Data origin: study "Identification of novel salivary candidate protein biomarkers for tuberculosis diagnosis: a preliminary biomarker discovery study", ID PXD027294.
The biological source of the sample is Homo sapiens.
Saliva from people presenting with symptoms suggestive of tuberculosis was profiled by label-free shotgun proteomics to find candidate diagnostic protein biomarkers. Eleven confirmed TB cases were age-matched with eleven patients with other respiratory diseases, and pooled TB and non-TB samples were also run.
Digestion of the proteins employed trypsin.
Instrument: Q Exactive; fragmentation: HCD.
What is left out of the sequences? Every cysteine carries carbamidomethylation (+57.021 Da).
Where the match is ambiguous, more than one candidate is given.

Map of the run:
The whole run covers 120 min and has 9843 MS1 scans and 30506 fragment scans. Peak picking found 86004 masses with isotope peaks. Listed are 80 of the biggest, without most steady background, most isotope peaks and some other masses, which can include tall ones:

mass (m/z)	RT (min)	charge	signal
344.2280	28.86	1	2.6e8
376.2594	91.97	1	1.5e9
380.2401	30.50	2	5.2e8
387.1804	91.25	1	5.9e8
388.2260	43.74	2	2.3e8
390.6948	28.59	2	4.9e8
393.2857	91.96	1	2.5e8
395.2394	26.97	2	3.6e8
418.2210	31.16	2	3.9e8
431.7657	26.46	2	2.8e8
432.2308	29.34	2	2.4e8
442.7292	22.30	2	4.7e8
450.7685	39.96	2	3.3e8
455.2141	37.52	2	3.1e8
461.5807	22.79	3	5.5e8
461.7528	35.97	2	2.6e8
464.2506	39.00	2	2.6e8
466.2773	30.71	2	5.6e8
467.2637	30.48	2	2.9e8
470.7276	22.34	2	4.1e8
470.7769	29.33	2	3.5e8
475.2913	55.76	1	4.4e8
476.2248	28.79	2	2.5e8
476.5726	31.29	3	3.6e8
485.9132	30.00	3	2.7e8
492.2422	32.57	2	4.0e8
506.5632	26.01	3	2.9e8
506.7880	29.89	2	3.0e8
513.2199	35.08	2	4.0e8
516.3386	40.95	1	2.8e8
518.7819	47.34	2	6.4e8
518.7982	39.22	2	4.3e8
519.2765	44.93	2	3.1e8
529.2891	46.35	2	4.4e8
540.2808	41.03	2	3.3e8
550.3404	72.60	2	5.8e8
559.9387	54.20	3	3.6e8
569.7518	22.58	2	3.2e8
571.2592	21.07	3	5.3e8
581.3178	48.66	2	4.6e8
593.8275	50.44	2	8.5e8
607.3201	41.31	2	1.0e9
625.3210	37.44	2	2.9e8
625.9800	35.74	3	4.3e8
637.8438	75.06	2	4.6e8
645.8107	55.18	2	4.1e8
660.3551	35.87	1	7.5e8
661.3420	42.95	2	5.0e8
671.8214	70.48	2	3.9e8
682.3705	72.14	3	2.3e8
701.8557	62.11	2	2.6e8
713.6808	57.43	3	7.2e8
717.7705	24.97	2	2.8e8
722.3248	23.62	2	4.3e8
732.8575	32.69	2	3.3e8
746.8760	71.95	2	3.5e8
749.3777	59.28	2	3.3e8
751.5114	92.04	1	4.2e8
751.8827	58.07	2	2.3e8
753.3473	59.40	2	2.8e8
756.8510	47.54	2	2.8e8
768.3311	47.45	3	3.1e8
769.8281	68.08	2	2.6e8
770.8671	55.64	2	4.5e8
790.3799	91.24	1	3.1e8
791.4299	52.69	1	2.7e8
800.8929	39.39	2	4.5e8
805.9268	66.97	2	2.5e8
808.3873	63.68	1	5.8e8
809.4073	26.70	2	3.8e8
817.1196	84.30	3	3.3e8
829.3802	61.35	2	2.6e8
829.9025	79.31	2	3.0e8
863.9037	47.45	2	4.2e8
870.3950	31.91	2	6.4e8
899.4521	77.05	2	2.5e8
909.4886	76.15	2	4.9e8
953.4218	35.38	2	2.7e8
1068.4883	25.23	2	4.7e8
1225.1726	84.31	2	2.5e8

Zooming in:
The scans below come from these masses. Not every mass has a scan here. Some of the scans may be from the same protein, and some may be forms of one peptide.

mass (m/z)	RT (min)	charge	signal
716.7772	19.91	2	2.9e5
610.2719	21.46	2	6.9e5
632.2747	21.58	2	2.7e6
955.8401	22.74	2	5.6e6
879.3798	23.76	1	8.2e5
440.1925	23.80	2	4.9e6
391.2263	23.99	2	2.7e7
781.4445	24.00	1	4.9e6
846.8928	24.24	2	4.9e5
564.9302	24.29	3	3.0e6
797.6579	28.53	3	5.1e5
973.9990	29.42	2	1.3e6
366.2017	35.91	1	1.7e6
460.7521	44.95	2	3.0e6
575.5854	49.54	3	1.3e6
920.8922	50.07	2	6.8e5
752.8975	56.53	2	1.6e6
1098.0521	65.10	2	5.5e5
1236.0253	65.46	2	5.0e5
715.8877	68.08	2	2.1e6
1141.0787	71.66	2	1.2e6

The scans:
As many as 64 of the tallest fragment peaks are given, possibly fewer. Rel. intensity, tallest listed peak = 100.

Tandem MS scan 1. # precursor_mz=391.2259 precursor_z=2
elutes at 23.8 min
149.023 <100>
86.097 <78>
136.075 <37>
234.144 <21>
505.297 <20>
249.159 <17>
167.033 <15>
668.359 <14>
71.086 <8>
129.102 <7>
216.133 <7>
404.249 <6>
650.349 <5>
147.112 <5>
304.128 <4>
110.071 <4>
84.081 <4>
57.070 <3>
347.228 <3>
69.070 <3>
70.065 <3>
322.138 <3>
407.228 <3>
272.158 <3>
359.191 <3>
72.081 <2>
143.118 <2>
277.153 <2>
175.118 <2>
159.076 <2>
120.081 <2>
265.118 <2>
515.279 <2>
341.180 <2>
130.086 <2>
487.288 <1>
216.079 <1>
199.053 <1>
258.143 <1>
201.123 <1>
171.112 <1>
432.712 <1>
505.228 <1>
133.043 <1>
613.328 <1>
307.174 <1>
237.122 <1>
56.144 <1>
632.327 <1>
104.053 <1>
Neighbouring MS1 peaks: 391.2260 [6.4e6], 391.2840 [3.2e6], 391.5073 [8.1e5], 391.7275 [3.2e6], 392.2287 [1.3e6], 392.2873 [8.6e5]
Matches:
1. IYTGLSK [very strong]
Protein: Zinc-alpha-2-glycoprotein (AZGP1, P25311)
Peaks accounted for: 86.097 is imm(L/I), 136.075 is imm(Y), 234.144 is y2, 505.297 is y5, 249.159 is a2, 668.359 is y6, 129.102 is y1-H2O, 216.133 is y2-H2O, 404.249 is y4, 650.349 is y6-H2O, 147.112 is y1, 304.128 is int. YTG-H2O, 84.081 is imm(K-NH3), 347.228 is y3, 322.138 is int. YTG, 272.158 is int. TGL, 359.191 is int. TGLS, 143.118 is int. GL-CO, 277.153 is b2, 159.076 is int. TG, 265.118 is int. YT, 130.086 is y1-NH3, 487.288 is y5-H2O, 258.143 is int. GLS, 201.123 is int. LS, 171.112 is int. GL, 237.122 is int. YT-CO

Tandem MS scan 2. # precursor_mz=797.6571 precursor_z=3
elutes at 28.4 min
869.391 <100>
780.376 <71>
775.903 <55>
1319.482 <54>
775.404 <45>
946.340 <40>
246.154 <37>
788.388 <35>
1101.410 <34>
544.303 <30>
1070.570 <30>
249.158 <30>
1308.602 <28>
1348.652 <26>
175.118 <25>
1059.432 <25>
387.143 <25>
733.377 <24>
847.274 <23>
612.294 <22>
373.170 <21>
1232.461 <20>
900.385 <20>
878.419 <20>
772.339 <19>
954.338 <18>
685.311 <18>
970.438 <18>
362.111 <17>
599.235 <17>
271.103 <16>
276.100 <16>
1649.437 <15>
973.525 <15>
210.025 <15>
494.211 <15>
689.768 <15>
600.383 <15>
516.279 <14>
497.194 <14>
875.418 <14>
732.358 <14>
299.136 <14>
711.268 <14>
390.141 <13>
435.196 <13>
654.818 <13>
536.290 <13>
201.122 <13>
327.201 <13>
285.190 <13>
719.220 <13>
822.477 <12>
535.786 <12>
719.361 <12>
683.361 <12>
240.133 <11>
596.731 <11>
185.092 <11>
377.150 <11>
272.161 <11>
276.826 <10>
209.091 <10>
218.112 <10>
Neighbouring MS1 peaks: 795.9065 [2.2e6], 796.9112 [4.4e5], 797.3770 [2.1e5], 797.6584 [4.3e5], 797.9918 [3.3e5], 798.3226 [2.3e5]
Matches:
1. VPTAENCQSCNCTPSGIQCAH [strong]
Protein: Mucin-5B (MUC5B, Q9HC84)
Peaks accounted for: 869.391 is y8, 387.143 is y3, 612.294 is b6, 900.385 is b8, 685.311 is y6, 970.438 is y9, 497.194 is y4-H2O, 435.196 is y8++

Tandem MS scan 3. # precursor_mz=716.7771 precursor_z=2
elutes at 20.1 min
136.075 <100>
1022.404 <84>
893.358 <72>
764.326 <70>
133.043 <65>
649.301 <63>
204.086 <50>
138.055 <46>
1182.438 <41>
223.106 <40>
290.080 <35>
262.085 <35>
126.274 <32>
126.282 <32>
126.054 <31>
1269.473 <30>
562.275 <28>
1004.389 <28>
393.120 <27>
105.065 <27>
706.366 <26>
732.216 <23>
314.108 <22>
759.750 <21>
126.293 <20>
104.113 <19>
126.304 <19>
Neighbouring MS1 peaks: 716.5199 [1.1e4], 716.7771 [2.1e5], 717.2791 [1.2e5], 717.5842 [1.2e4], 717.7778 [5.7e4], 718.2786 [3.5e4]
Matches:
1. YSCEEDSCQVR [very strong]
Protein: Mucin-5B (MUC5B, Q9HC84)
Peaks accounted for: 136.075 is imm(Y), 1022.404 is y8, 893.358 is y7, 764.326 is y6, 133.043 is imm(C(cam)), 649.301 is y5, 1182.438 is y9, 223.106 is a2, 1269.473 is y10, 562.275 is y4, 1004.389 is y8-H2O, 393.120 is b3-H2O

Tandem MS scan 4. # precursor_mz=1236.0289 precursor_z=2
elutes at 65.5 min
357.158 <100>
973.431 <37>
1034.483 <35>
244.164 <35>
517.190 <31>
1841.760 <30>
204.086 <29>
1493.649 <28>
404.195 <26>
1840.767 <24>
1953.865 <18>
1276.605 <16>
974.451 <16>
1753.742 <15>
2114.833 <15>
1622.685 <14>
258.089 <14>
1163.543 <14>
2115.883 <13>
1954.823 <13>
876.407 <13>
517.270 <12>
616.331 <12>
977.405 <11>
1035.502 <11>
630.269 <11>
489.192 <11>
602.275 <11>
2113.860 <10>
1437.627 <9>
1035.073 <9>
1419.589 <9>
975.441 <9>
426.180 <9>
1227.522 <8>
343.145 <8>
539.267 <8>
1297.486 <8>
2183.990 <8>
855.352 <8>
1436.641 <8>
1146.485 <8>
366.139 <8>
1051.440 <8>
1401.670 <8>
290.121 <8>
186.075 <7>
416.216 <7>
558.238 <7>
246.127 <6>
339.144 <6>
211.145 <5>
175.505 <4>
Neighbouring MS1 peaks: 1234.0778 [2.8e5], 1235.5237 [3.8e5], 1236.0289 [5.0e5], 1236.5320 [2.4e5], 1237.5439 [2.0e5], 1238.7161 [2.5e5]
Matches:
1. CPVCLSMEGCLEGTTEEICPK isolated at M+1 [very strong]
Protein: CD177 antigen (CD177, Q8N6Q3)
Peaks accounted for: 357.158 is b3, 1034.483 is y9, 244.164 is y2, 517.190 is b4, 1841.760 is y16 13C, 1493.649 is y13, 404.195 is y3, 1840.767 is y16, 1953.865 is y17, 1276.605 is y11, 1753.742 is y15, 1622.685 is y14, 258.089 is b2, 1163.543 is y10, 876.407 is y7, 517.270 is y4, 977.405 is b8, 630.269 is b5, 489.192 is a4, 602.275 is a5, 2113.860 is y18, 1419.589 is y12-NH3, 1436.641 is y12, 1146.485 is y10-NH3, 339.144 is b3-H2O

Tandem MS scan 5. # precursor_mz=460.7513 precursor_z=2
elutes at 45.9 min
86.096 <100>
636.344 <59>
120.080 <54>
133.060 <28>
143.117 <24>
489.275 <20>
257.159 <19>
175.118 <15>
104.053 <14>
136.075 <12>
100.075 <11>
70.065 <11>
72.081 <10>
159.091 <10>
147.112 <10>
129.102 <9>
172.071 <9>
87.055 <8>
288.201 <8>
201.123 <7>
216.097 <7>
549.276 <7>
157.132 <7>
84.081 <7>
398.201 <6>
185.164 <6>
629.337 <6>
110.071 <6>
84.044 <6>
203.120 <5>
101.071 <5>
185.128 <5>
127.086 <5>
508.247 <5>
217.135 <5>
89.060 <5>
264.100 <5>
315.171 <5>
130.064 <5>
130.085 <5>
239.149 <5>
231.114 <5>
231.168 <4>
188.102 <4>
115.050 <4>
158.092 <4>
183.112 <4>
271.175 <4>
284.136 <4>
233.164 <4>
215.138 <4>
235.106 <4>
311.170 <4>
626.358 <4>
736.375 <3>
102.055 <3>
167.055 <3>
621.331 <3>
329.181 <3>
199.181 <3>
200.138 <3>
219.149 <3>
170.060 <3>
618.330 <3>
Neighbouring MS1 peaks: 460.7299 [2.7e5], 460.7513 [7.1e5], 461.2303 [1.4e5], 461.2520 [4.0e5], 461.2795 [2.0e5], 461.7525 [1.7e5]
Matches:
1. GGGIFSNLR [very strong]
Protein: CD177 antigen (CD177, Q8N6Q3)
Peaks accounted for: 86.096 is imm(L/I), 636.344 is y5, 120.080 is imm(F), 489.275 is y4, 175.118 is y1, 172.071 is b3, 87.055 is a2, 288.201 is y2, 115.050 is b2, 158.092 is y1-NH3, 271.175 is y2-NH3, 235.106 is int. FS, 618.330 is y5-H2O

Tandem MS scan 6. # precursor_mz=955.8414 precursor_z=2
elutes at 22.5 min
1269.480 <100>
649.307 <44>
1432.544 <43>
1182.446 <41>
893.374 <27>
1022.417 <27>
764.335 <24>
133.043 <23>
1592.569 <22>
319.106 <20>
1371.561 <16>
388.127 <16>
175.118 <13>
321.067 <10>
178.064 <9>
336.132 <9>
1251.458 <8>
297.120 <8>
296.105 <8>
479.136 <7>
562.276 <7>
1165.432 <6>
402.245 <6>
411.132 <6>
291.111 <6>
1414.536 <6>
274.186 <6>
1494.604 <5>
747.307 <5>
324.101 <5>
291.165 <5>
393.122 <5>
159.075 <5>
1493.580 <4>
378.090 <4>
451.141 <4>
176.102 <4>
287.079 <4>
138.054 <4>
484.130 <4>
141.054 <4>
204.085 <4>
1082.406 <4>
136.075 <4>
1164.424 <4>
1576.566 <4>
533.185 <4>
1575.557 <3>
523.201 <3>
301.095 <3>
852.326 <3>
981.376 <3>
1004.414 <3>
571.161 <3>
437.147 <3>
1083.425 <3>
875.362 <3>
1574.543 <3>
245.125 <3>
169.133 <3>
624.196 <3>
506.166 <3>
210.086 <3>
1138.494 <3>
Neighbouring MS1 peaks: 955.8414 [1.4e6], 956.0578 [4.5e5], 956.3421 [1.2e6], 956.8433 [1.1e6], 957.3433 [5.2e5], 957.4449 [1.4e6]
Against scan 3, the neutral mass is about 478.13 Da heavier. Shared peaks include scan 3's y4, y5, y6, y7, y8, y9 and y10.
Matches:
1. TGCCYSCEEDSCQVR [very strong]
Protein: Mucin-5B (MUC5B, Q9HC84)
Peaks accounted for: 1269.480 is y10, 649.307 is y5, 1432.544 is y11, 1182.446 is y9, 893.374 is y7, 1022.417 is y8, 764.335 is y6, 133.043 is imm(C(cam)), 1592.569 is y12, 319.106 is b3, 175.118 is y1, 321.067 is int. CC, 1251.458 is y10-H2O, 296.105 is int. CY-CO, 479.136 is b4, 562.276 is y4, 1165.432 is y9-NH3, 402.245 is y3, 411.132 is int. CYS, 291.111 is a3, 1414.536 is y11-H2O, 274.186 is y2, 747.307 is y6-NH3, 324.101 is int. CY, 393.122 is int. CYS-H2O, 159.075 is b2, 378.090 is int. GCC, 451.141 is a4, 484.130 is int. CCY, 136.075 is imm(Y), 1576.566 is y12-NH3 13C, 1575.557 is y12-NH3, 301.095 is b3-H2O, 1004.414 is y8-H2O, 571.161 is int. CCYS, 875.362 is y7-H2O

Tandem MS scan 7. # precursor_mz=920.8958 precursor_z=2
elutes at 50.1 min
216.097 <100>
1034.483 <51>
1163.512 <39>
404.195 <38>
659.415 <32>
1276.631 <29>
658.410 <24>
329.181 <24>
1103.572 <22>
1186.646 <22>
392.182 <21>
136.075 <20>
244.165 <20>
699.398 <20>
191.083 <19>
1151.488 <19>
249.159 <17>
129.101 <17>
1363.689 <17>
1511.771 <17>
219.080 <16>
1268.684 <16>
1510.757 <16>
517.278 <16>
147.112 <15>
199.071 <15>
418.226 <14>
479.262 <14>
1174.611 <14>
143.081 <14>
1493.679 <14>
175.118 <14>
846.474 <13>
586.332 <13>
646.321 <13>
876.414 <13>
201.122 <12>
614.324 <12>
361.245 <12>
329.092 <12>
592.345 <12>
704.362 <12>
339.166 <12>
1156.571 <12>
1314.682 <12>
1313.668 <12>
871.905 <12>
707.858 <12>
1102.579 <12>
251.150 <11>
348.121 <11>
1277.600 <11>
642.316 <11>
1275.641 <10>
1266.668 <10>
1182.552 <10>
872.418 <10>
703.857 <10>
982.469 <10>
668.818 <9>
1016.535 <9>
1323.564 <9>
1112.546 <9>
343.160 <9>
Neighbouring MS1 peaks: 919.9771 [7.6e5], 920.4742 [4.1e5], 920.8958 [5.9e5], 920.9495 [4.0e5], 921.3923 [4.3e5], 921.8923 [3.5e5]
Matches:
1. SMEGCLEGTTEEICPK [very strong]
Protein: CD177 antigen (CD177, Q8N6Q3)
Peaks accounted for: 1034.483 is y9, 1163.512 is y10, 404.195 is y3, 244.165 is y2, 191.083 is a2, 129.101 is y1-H2O, 219.080 is b2, 517.278 is y4, 147.112 is y1, 646.321 is y5, 876.414 is y7, 348.121 is b3

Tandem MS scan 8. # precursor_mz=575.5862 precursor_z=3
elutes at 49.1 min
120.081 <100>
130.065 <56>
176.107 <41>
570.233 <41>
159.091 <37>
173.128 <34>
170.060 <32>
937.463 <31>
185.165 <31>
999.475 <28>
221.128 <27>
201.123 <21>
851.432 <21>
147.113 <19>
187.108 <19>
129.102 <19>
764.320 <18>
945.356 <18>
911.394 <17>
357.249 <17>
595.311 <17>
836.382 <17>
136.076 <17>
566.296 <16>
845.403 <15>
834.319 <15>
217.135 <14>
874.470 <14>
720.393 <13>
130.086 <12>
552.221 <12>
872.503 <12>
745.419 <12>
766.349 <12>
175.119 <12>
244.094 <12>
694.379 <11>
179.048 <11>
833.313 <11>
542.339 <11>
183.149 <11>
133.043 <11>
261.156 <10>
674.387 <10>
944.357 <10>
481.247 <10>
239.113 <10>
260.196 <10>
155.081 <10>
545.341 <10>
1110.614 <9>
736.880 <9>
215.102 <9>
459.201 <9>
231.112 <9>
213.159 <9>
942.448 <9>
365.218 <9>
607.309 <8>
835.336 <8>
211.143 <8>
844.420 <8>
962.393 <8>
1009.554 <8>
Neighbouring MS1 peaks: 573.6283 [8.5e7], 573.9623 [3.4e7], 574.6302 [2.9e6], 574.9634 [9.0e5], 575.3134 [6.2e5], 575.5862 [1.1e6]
Matches:
1. CPPSQPFFNEDQMK [strong]
Protein: Mucin-5B (MUC5B, Q9HC84)
Peaks accounted for: 120.081 is imm(F), 570.233 is b5, 147.113 is y1, 129.102 is y1-H2O, 764.320 is y6, 911.394 is y7, 130.086 is y1-NH3, 552.221 is b5-H2O, 133.043 is a1

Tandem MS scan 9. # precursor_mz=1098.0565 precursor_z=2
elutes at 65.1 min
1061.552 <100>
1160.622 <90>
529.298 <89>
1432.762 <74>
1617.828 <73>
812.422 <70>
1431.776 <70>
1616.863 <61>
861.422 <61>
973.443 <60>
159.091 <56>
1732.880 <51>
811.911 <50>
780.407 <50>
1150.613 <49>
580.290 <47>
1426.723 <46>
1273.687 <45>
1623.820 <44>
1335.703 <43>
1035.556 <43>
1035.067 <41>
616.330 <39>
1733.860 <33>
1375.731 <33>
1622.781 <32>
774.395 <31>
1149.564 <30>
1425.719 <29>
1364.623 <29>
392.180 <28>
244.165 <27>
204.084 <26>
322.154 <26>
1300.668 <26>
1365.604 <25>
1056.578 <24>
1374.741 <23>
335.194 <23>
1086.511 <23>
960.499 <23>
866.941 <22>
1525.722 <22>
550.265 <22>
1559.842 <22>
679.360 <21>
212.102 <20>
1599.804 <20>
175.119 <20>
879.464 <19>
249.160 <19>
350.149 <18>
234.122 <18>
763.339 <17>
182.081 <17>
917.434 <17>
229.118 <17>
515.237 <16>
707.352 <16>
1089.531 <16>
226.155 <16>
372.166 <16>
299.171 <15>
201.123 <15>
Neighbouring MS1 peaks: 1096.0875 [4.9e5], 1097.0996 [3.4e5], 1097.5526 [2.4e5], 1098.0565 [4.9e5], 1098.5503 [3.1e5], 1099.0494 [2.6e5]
Matches: no confident match

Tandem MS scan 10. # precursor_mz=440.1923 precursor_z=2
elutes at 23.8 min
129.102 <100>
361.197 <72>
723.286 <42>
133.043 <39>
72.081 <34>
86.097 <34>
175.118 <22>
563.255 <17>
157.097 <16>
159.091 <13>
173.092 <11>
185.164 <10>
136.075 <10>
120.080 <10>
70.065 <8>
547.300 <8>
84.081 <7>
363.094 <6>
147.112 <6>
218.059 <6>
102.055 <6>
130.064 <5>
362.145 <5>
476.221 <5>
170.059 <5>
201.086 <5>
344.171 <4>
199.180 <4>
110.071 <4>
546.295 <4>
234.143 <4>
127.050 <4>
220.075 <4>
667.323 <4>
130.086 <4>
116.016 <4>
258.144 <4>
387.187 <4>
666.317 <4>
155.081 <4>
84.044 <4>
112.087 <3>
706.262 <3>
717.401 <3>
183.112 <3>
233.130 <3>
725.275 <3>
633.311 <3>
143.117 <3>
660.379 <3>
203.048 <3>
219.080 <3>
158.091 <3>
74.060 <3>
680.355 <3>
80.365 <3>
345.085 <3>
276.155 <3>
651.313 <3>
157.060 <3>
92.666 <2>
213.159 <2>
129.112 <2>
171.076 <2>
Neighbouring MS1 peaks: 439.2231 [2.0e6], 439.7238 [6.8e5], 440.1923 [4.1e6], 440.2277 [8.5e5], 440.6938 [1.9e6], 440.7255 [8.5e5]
Matches:
1. GVCSDWR [very strong]
Protein: Mucin-5B (MUC5B, Q9HC84)
Peaks accounted for: 129.102 is a2, 361.197 is y2, 723.286 is y5, 133.043 is imm(C(cam)), 72.081 is imm(V), 175.118 is y1, 563.255 is y4, 157.097 is b2, 159.091 is imm(W), 363.094 is int. CSD, 362.145 is y5++, 476.221 is y3, 344.171 is y2-NH3, 112.087 is imm(R-NH3), 706.262 is y5-NH3, 158.091 is y1-NH3, 345.085 is int. CSD-H2O, 129.112 is imm(R)

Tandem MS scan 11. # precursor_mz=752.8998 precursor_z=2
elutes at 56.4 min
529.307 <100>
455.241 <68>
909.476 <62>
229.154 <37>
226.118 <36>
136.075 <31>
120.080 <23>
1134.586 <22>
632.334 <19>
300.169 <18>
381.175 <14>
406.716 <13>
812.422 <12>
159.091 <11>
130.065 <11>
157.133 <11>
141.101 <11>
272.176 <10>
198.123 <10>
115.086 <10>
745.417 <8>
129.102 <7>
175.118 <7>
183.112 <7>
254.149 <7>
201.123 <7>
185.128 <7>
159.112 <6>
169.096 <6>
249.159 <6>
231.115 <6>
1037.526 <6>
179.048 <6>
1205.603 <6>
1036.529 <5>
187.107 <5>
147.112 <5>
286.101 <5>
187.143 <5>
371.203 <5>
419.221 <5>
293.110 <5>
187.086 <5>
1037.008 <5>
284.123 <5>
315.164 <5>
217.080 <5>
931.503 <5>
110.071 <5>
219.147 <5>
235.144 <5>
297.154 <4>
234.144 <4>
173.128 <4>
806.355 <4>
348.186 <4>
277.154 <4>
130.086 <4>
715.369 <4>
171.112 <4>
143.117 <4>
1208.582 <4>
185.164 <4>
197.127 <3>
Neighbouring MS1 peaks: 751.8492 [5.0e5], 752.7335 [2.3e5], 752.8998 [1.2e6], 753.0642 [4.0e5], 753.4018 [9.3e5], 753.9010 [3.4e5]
Matches:
1. LWAPQPPADPGSLR [very strong]
Protein: CD177 antigen (CD177, Q8N6Q3)
Peaks accounted for: 529.307 is y5, 455.241 is y9++, 909.476 is y9, 226.118 is int. PQ, 1134.586 is y11, 300.169 is b2, 381.175 is int. PPAD, 406.716 is y8++, 812.422 is y8, 159.091 is imm(W), 141.101 is int. AP-CO, 272.176 is a2, 198.123 is int. PQ-CO, 175.118 is y1, 183.112 is int. SL-H2O, 201.123 is int. SL, 169.096 is int. AP, 1037.526 is y10, 371.203 is b3, 284.123 is int. PAD, 297.154 is int. APQ, 173.128 is int. SL-CO, 715.369 is y7

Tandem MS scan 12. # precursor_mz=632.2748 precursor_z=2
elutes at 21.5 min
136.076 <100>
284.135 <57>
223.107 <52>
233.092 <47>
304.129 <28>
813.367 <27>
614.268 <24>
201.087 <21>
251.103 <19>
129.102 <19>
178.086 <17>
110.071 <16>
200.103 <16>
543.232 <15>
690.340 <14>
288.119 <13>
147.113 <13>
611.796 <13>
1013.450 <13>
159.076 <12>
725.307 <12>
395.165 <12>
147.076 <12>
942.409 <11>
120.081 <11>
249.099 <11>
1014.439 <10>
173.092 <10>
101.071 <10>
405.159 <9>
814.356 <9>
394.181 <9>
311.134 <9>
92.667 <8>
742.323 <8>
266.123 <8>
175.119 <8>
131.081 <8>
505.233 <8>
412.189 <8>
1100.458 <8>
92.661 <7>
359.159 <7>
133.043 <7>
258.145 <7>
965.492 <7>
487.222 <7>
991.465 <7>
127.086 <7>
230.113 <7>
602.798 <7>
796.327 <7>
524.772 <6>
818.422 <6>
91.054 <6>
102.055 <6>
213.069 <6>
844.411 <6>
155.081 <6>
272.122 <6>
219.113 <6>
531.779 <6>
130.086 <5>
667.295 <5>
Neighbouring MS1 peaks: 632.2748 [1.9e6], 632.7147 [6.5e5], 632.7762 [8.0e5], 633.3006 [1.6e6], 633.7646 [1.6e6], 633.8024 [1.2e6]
Matches:
1. YSAEAQAMQHQ [very strong]
Protein: Mucin-5B (MUC5B, Q9HC84)
Peaks accounted for: 136.076 is imm(Y), 284.135 is y2, 223.107 is a2, 233.092 is b2-H2O, 304.129 is b3-H2O, 813.367 is y7, 614.268 is y5, 201.087 is int. AE, 251.103 is b2, 110.071 is imm(H), 200.103 is int. AQ, 543.232 is y4, 288.119 is int. SAE, 1013.450 is y9, 159.076 is int. SA, 725.307 is y6-NH3, 395.165 is y3-NH3, 147.076 is y1, 942.409 is y8, 173.092 is int. AE-CO, 101.071 is imm(Q), 394.181 is y3-H2O, 742.323 is y6, 266.123 is y2-H2O, 131.081 is int. SA-CO, 412.189 is y3, 102.055 is imm(E), 272.122 is int. AEA

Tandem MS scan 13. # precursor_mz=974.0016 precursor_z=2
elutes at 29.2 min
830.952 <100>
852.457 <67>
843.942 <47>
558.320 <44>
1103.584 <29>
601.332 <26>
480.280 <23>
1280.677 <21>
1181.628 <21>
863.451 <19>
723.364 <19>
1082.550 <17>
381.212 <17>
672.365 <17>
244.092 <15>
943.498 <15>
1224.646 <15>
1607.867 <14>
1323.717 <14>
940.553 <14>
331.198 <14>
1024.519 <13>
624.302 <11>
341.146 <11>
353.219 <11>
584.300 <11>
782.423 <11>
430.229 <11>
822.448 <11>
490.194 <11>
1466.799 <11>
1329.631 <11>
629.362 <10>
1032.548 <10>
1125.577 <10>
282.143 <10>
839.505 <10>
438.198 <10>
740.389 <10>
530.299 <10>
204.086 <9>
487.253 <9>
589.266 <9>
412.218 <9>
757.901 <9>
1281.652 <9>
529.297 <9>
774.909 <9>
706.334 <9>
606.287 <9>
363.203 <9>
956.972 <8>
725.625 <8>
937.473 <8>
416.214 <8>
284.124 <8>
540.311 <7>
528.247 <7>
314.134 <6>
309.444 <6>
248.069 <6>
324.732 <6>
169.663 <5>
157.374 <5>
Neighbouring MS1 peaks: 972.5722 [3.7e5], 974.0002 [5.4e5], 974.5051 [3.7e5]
Matches:
1. QDPPSVVVTSHQAPGEK(+43.01)K [moderate]
2. QDPPSVVVTSHQAPGEKK(+43.01) [very weak]
The doubt is over which residue is modified.
Protein: Zinc-alpha-2-glycoprotein (AZGP1, P25311), if the peptide is right
Peaks accounted for, assuming the first: 852.457 is y16++, 843.942 is y16-NH3++, 601.332 is y5, 480.280 is int. PPSVV, 723.364 is b7, 381.212 is int. PPSV, 672.365 is y6, 244.092 is b2, 1224.646 is y11, 1323.717 is y12, 1024.519 is y9, 624.302 is b6, 341.146 is b3, 584.300 is y5-NH3, 782.423 is y7-H2O, 430.229 is y3-NH3, 822.448 is b8, 1329.631 is b13-NH3, 1125.577 is y10, 282.143 is int. PPS, 438.198 is b4, 487.253 is y4-NH3, 706.334 is b7-NH3, 606.287 is b6-H2O, 937.473 is y8, 284.124 is int. PGE

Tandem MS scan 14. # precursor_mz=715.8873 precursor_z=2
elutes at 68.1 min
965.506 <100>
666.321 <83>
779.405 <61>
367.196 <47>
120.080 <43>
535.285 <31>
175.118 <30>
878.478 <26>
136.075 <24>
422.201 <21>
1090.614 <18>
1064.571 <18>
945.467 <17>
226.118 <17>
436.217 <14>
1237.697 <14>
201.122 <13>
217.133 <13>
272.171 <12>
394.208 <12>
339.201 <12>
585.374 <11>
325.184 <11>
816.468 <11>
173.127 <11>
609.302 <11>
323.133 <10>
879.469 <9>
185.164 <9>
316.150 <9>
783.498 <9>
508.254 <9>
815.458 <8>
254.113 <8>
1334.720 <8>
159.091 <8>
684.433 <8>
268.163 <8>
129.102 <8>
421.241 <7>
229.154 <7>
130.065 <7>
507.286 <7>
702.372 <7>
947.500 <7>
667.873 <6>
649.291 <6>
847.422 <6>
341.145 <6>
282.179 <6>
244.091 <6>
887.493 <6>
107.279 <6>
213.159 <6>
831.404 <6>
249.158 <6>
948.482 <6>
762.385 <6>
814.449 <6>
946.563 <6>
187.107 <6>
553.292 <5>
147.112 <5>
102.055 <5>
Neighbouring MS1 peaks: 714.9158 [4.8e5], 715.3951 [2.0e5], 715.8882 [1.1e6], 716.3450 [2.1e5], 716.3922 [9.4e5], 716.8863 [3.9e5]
Matches:
1. N(-17.03)GVLVSVLGTTTMR [moderate]
Protein: Mucin-5B (MUC5B, Q9HC84), if the peptide is right
Peaks accounted for: 965.506 is y9, 666.321 is y6, 779.405 is y7, 367.196 is b4, 535.285 is b6-H2O, 175.118 is y1, 878.478 is y8, 1064.571 is y10, 226.118 is a3, 339.201 is a4, 609.302 is y5, 185.164 is int. VL-CO, 508.254 is y4, 254.113 is b3, 947.500 is y9-H2O, 649.291 is y6-NH3, 213.159 is int. VL, 948.482 is y9-NH3, 762.385 is y7-NH3, 187.107 is int. VS, 553.292 is b6

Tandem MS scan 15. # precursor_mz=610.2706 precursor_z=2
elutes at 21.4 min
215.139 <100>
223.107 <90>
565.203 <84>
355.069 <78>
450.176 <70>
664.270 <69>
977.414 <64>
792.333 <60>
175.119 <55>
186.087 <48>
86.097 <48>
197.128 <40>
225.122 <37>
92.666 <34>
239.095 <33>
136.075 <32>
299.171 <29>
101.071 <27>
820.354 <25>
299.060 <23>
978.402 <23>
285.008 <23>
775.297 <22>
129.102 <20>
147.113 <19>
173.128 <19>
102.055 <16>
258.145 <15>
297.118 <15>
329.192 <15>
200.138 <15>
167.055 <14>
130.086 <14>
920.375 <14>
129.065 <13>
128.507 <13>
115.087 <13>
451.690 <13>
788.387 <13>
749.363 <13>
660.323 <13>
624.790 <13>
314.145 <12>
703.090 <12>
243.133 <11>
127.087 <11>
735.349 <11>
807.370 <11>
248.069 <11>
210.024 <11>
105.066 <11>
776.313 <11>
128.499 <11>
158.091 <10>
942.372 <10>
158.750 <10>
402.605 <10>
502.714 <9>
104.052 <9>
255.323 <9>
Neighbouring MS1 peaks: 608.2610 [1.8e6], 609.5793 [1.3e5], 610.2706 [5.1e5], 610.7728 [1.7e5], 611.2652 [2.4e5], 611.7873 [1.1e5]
Matches:
1. ELGQQVDCDR [very strong]
Protein: Mucin-5B (MUC5B, Q9HC84)
Peaks accounted for: 215.139 is a2, 565.203 is y4, 450.176 is y3, 664.270 is y5, 977.414 is y8, 792.333 is y6, 175.119 is y1, 186.087 is int. GQ, 86.097 is imm(L/I), 225.122 is b2-H2O, 299.171 is int. LGQ, 101.071 is imm(Q), 775.297 is y6-NH3, 102.055 is a1, 920.375 is y7, 451.690 is y7-H2O++, 314.145 is int. GQQ, 243.133 is b2, 158.091 is y1-NH3

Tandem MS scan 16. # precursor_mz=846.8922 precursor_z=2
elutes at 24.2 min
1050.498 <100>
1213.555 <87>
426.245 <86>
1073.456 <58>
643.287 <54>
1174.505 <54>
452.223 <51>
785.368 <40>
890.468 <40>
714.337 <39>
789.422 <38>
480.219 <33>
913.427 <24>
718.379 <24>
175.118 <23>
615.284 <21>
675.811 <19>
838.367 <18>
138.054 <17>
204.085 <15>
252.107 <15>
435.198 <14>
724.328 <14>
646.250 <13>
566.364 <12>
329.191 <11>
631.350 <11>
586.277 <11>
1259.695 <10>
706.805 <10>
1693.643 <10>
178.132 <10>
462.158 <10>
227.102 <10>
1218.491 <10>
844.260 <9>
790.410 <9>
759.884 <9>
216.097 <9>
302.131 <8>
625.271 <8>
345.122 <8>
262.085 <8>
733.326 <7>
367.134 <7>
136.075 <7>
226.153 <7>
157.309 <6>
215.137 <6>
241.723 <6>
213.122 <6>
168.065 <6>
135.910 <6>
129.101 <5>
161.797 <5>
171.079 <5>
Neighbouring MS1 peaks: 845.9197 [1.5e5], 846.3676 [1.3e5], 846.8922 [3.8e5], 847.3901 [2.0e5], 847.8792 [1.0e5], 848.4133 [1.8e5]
Matches:
1. LDNHYCTASATAAAAR [very strong]
Protein: Mucin-5B (MUC5B, Q9HC84)
Peaks accounted for: 1050.498 is y11, 1213.555 is y12, 643.287 is b5, 452.223 is a4, 890.468 is y10, 789.422 is y9, 480.219 is b4, 718.379 is y8, 175.118 is y1, 615.284 is a5, 675.811 is y13++, 838.367 is precursor-NH3++, 252.107 is int. NH, 724.328 is b14++, 631.350 is y7, 625.271 is b5-H2O, 262.085 is int. CT, 367.134 is int. DNH, 136.075 is imm(Y)

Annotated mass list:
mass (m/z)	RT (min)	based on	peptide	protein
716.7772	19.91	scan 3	YSCEEDSCQVR	MUC5B
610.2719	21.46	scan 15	ELGQQVDCDR	MUC5B
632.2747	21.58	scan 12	YSAEAQAMQHQ	MUC5B
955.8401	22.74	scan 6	TGCCYSCEEDSCQVR	MUC5B
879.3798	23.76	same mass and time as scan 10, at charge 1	GVCSDWR	MUC5B
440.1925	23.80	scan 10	GVCSDWR	MUC5B
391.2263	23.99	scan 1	IYTGLSK	AZGP1
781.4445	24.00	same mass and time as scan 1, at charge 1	IYTGLSK	AZGP1
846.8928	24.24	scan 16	LDNHYCTASATAAAAR	MUC5B
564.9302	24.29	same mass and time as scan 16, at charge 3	LDNHYCTASATAAAAR	MUC5B
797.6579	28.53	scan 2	VPTAENCQSCNCTPSGIQCAH	MUC5B
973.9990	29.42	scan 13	QDPPSVVVTSHQAPGEK(+43.01)K (uncertain)	AZGP1, if the peptide is right
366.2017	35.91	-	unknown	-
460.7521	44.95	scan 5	GGGIFSNLR	CD177
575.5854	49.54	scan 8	CPPSQPFFNEDQMK	MUC5B
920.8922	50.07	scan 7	SMEGCLEGTTEEICPK	CD177
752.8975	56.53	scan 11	LWAPQPPADPGSLR	CD177
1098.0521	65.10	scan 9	unknown	-
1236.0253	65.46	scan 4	CPVCLSMEGCLEGTTEEICPK isolated at M+1	CD177
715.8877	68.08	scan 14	N(-17.03)GVLVSVLGTTTMR (uncertain)	MUC5B, if the peptide is right
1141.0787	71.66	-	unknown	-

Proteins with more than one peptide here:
- Scans 2, 3, 6, 8, 10, 12, 15 and 16: 8 peptides of Mucin-5B (MUC5B, Q9HC84). These scans cover residues 1200-1213, 1234-1254, 1392-1401, 5116-5131, 5342-5348, 5647-5661 and 5691-5701 of its 5762 residues. Scan 14 may belong here too.
- Scans 4, 5, 7 and 11: 4 peptides of CD177 antigen (CD177, Q8N6Q3). These scans cover residues 119-153 and 167-175 of its 437 residues.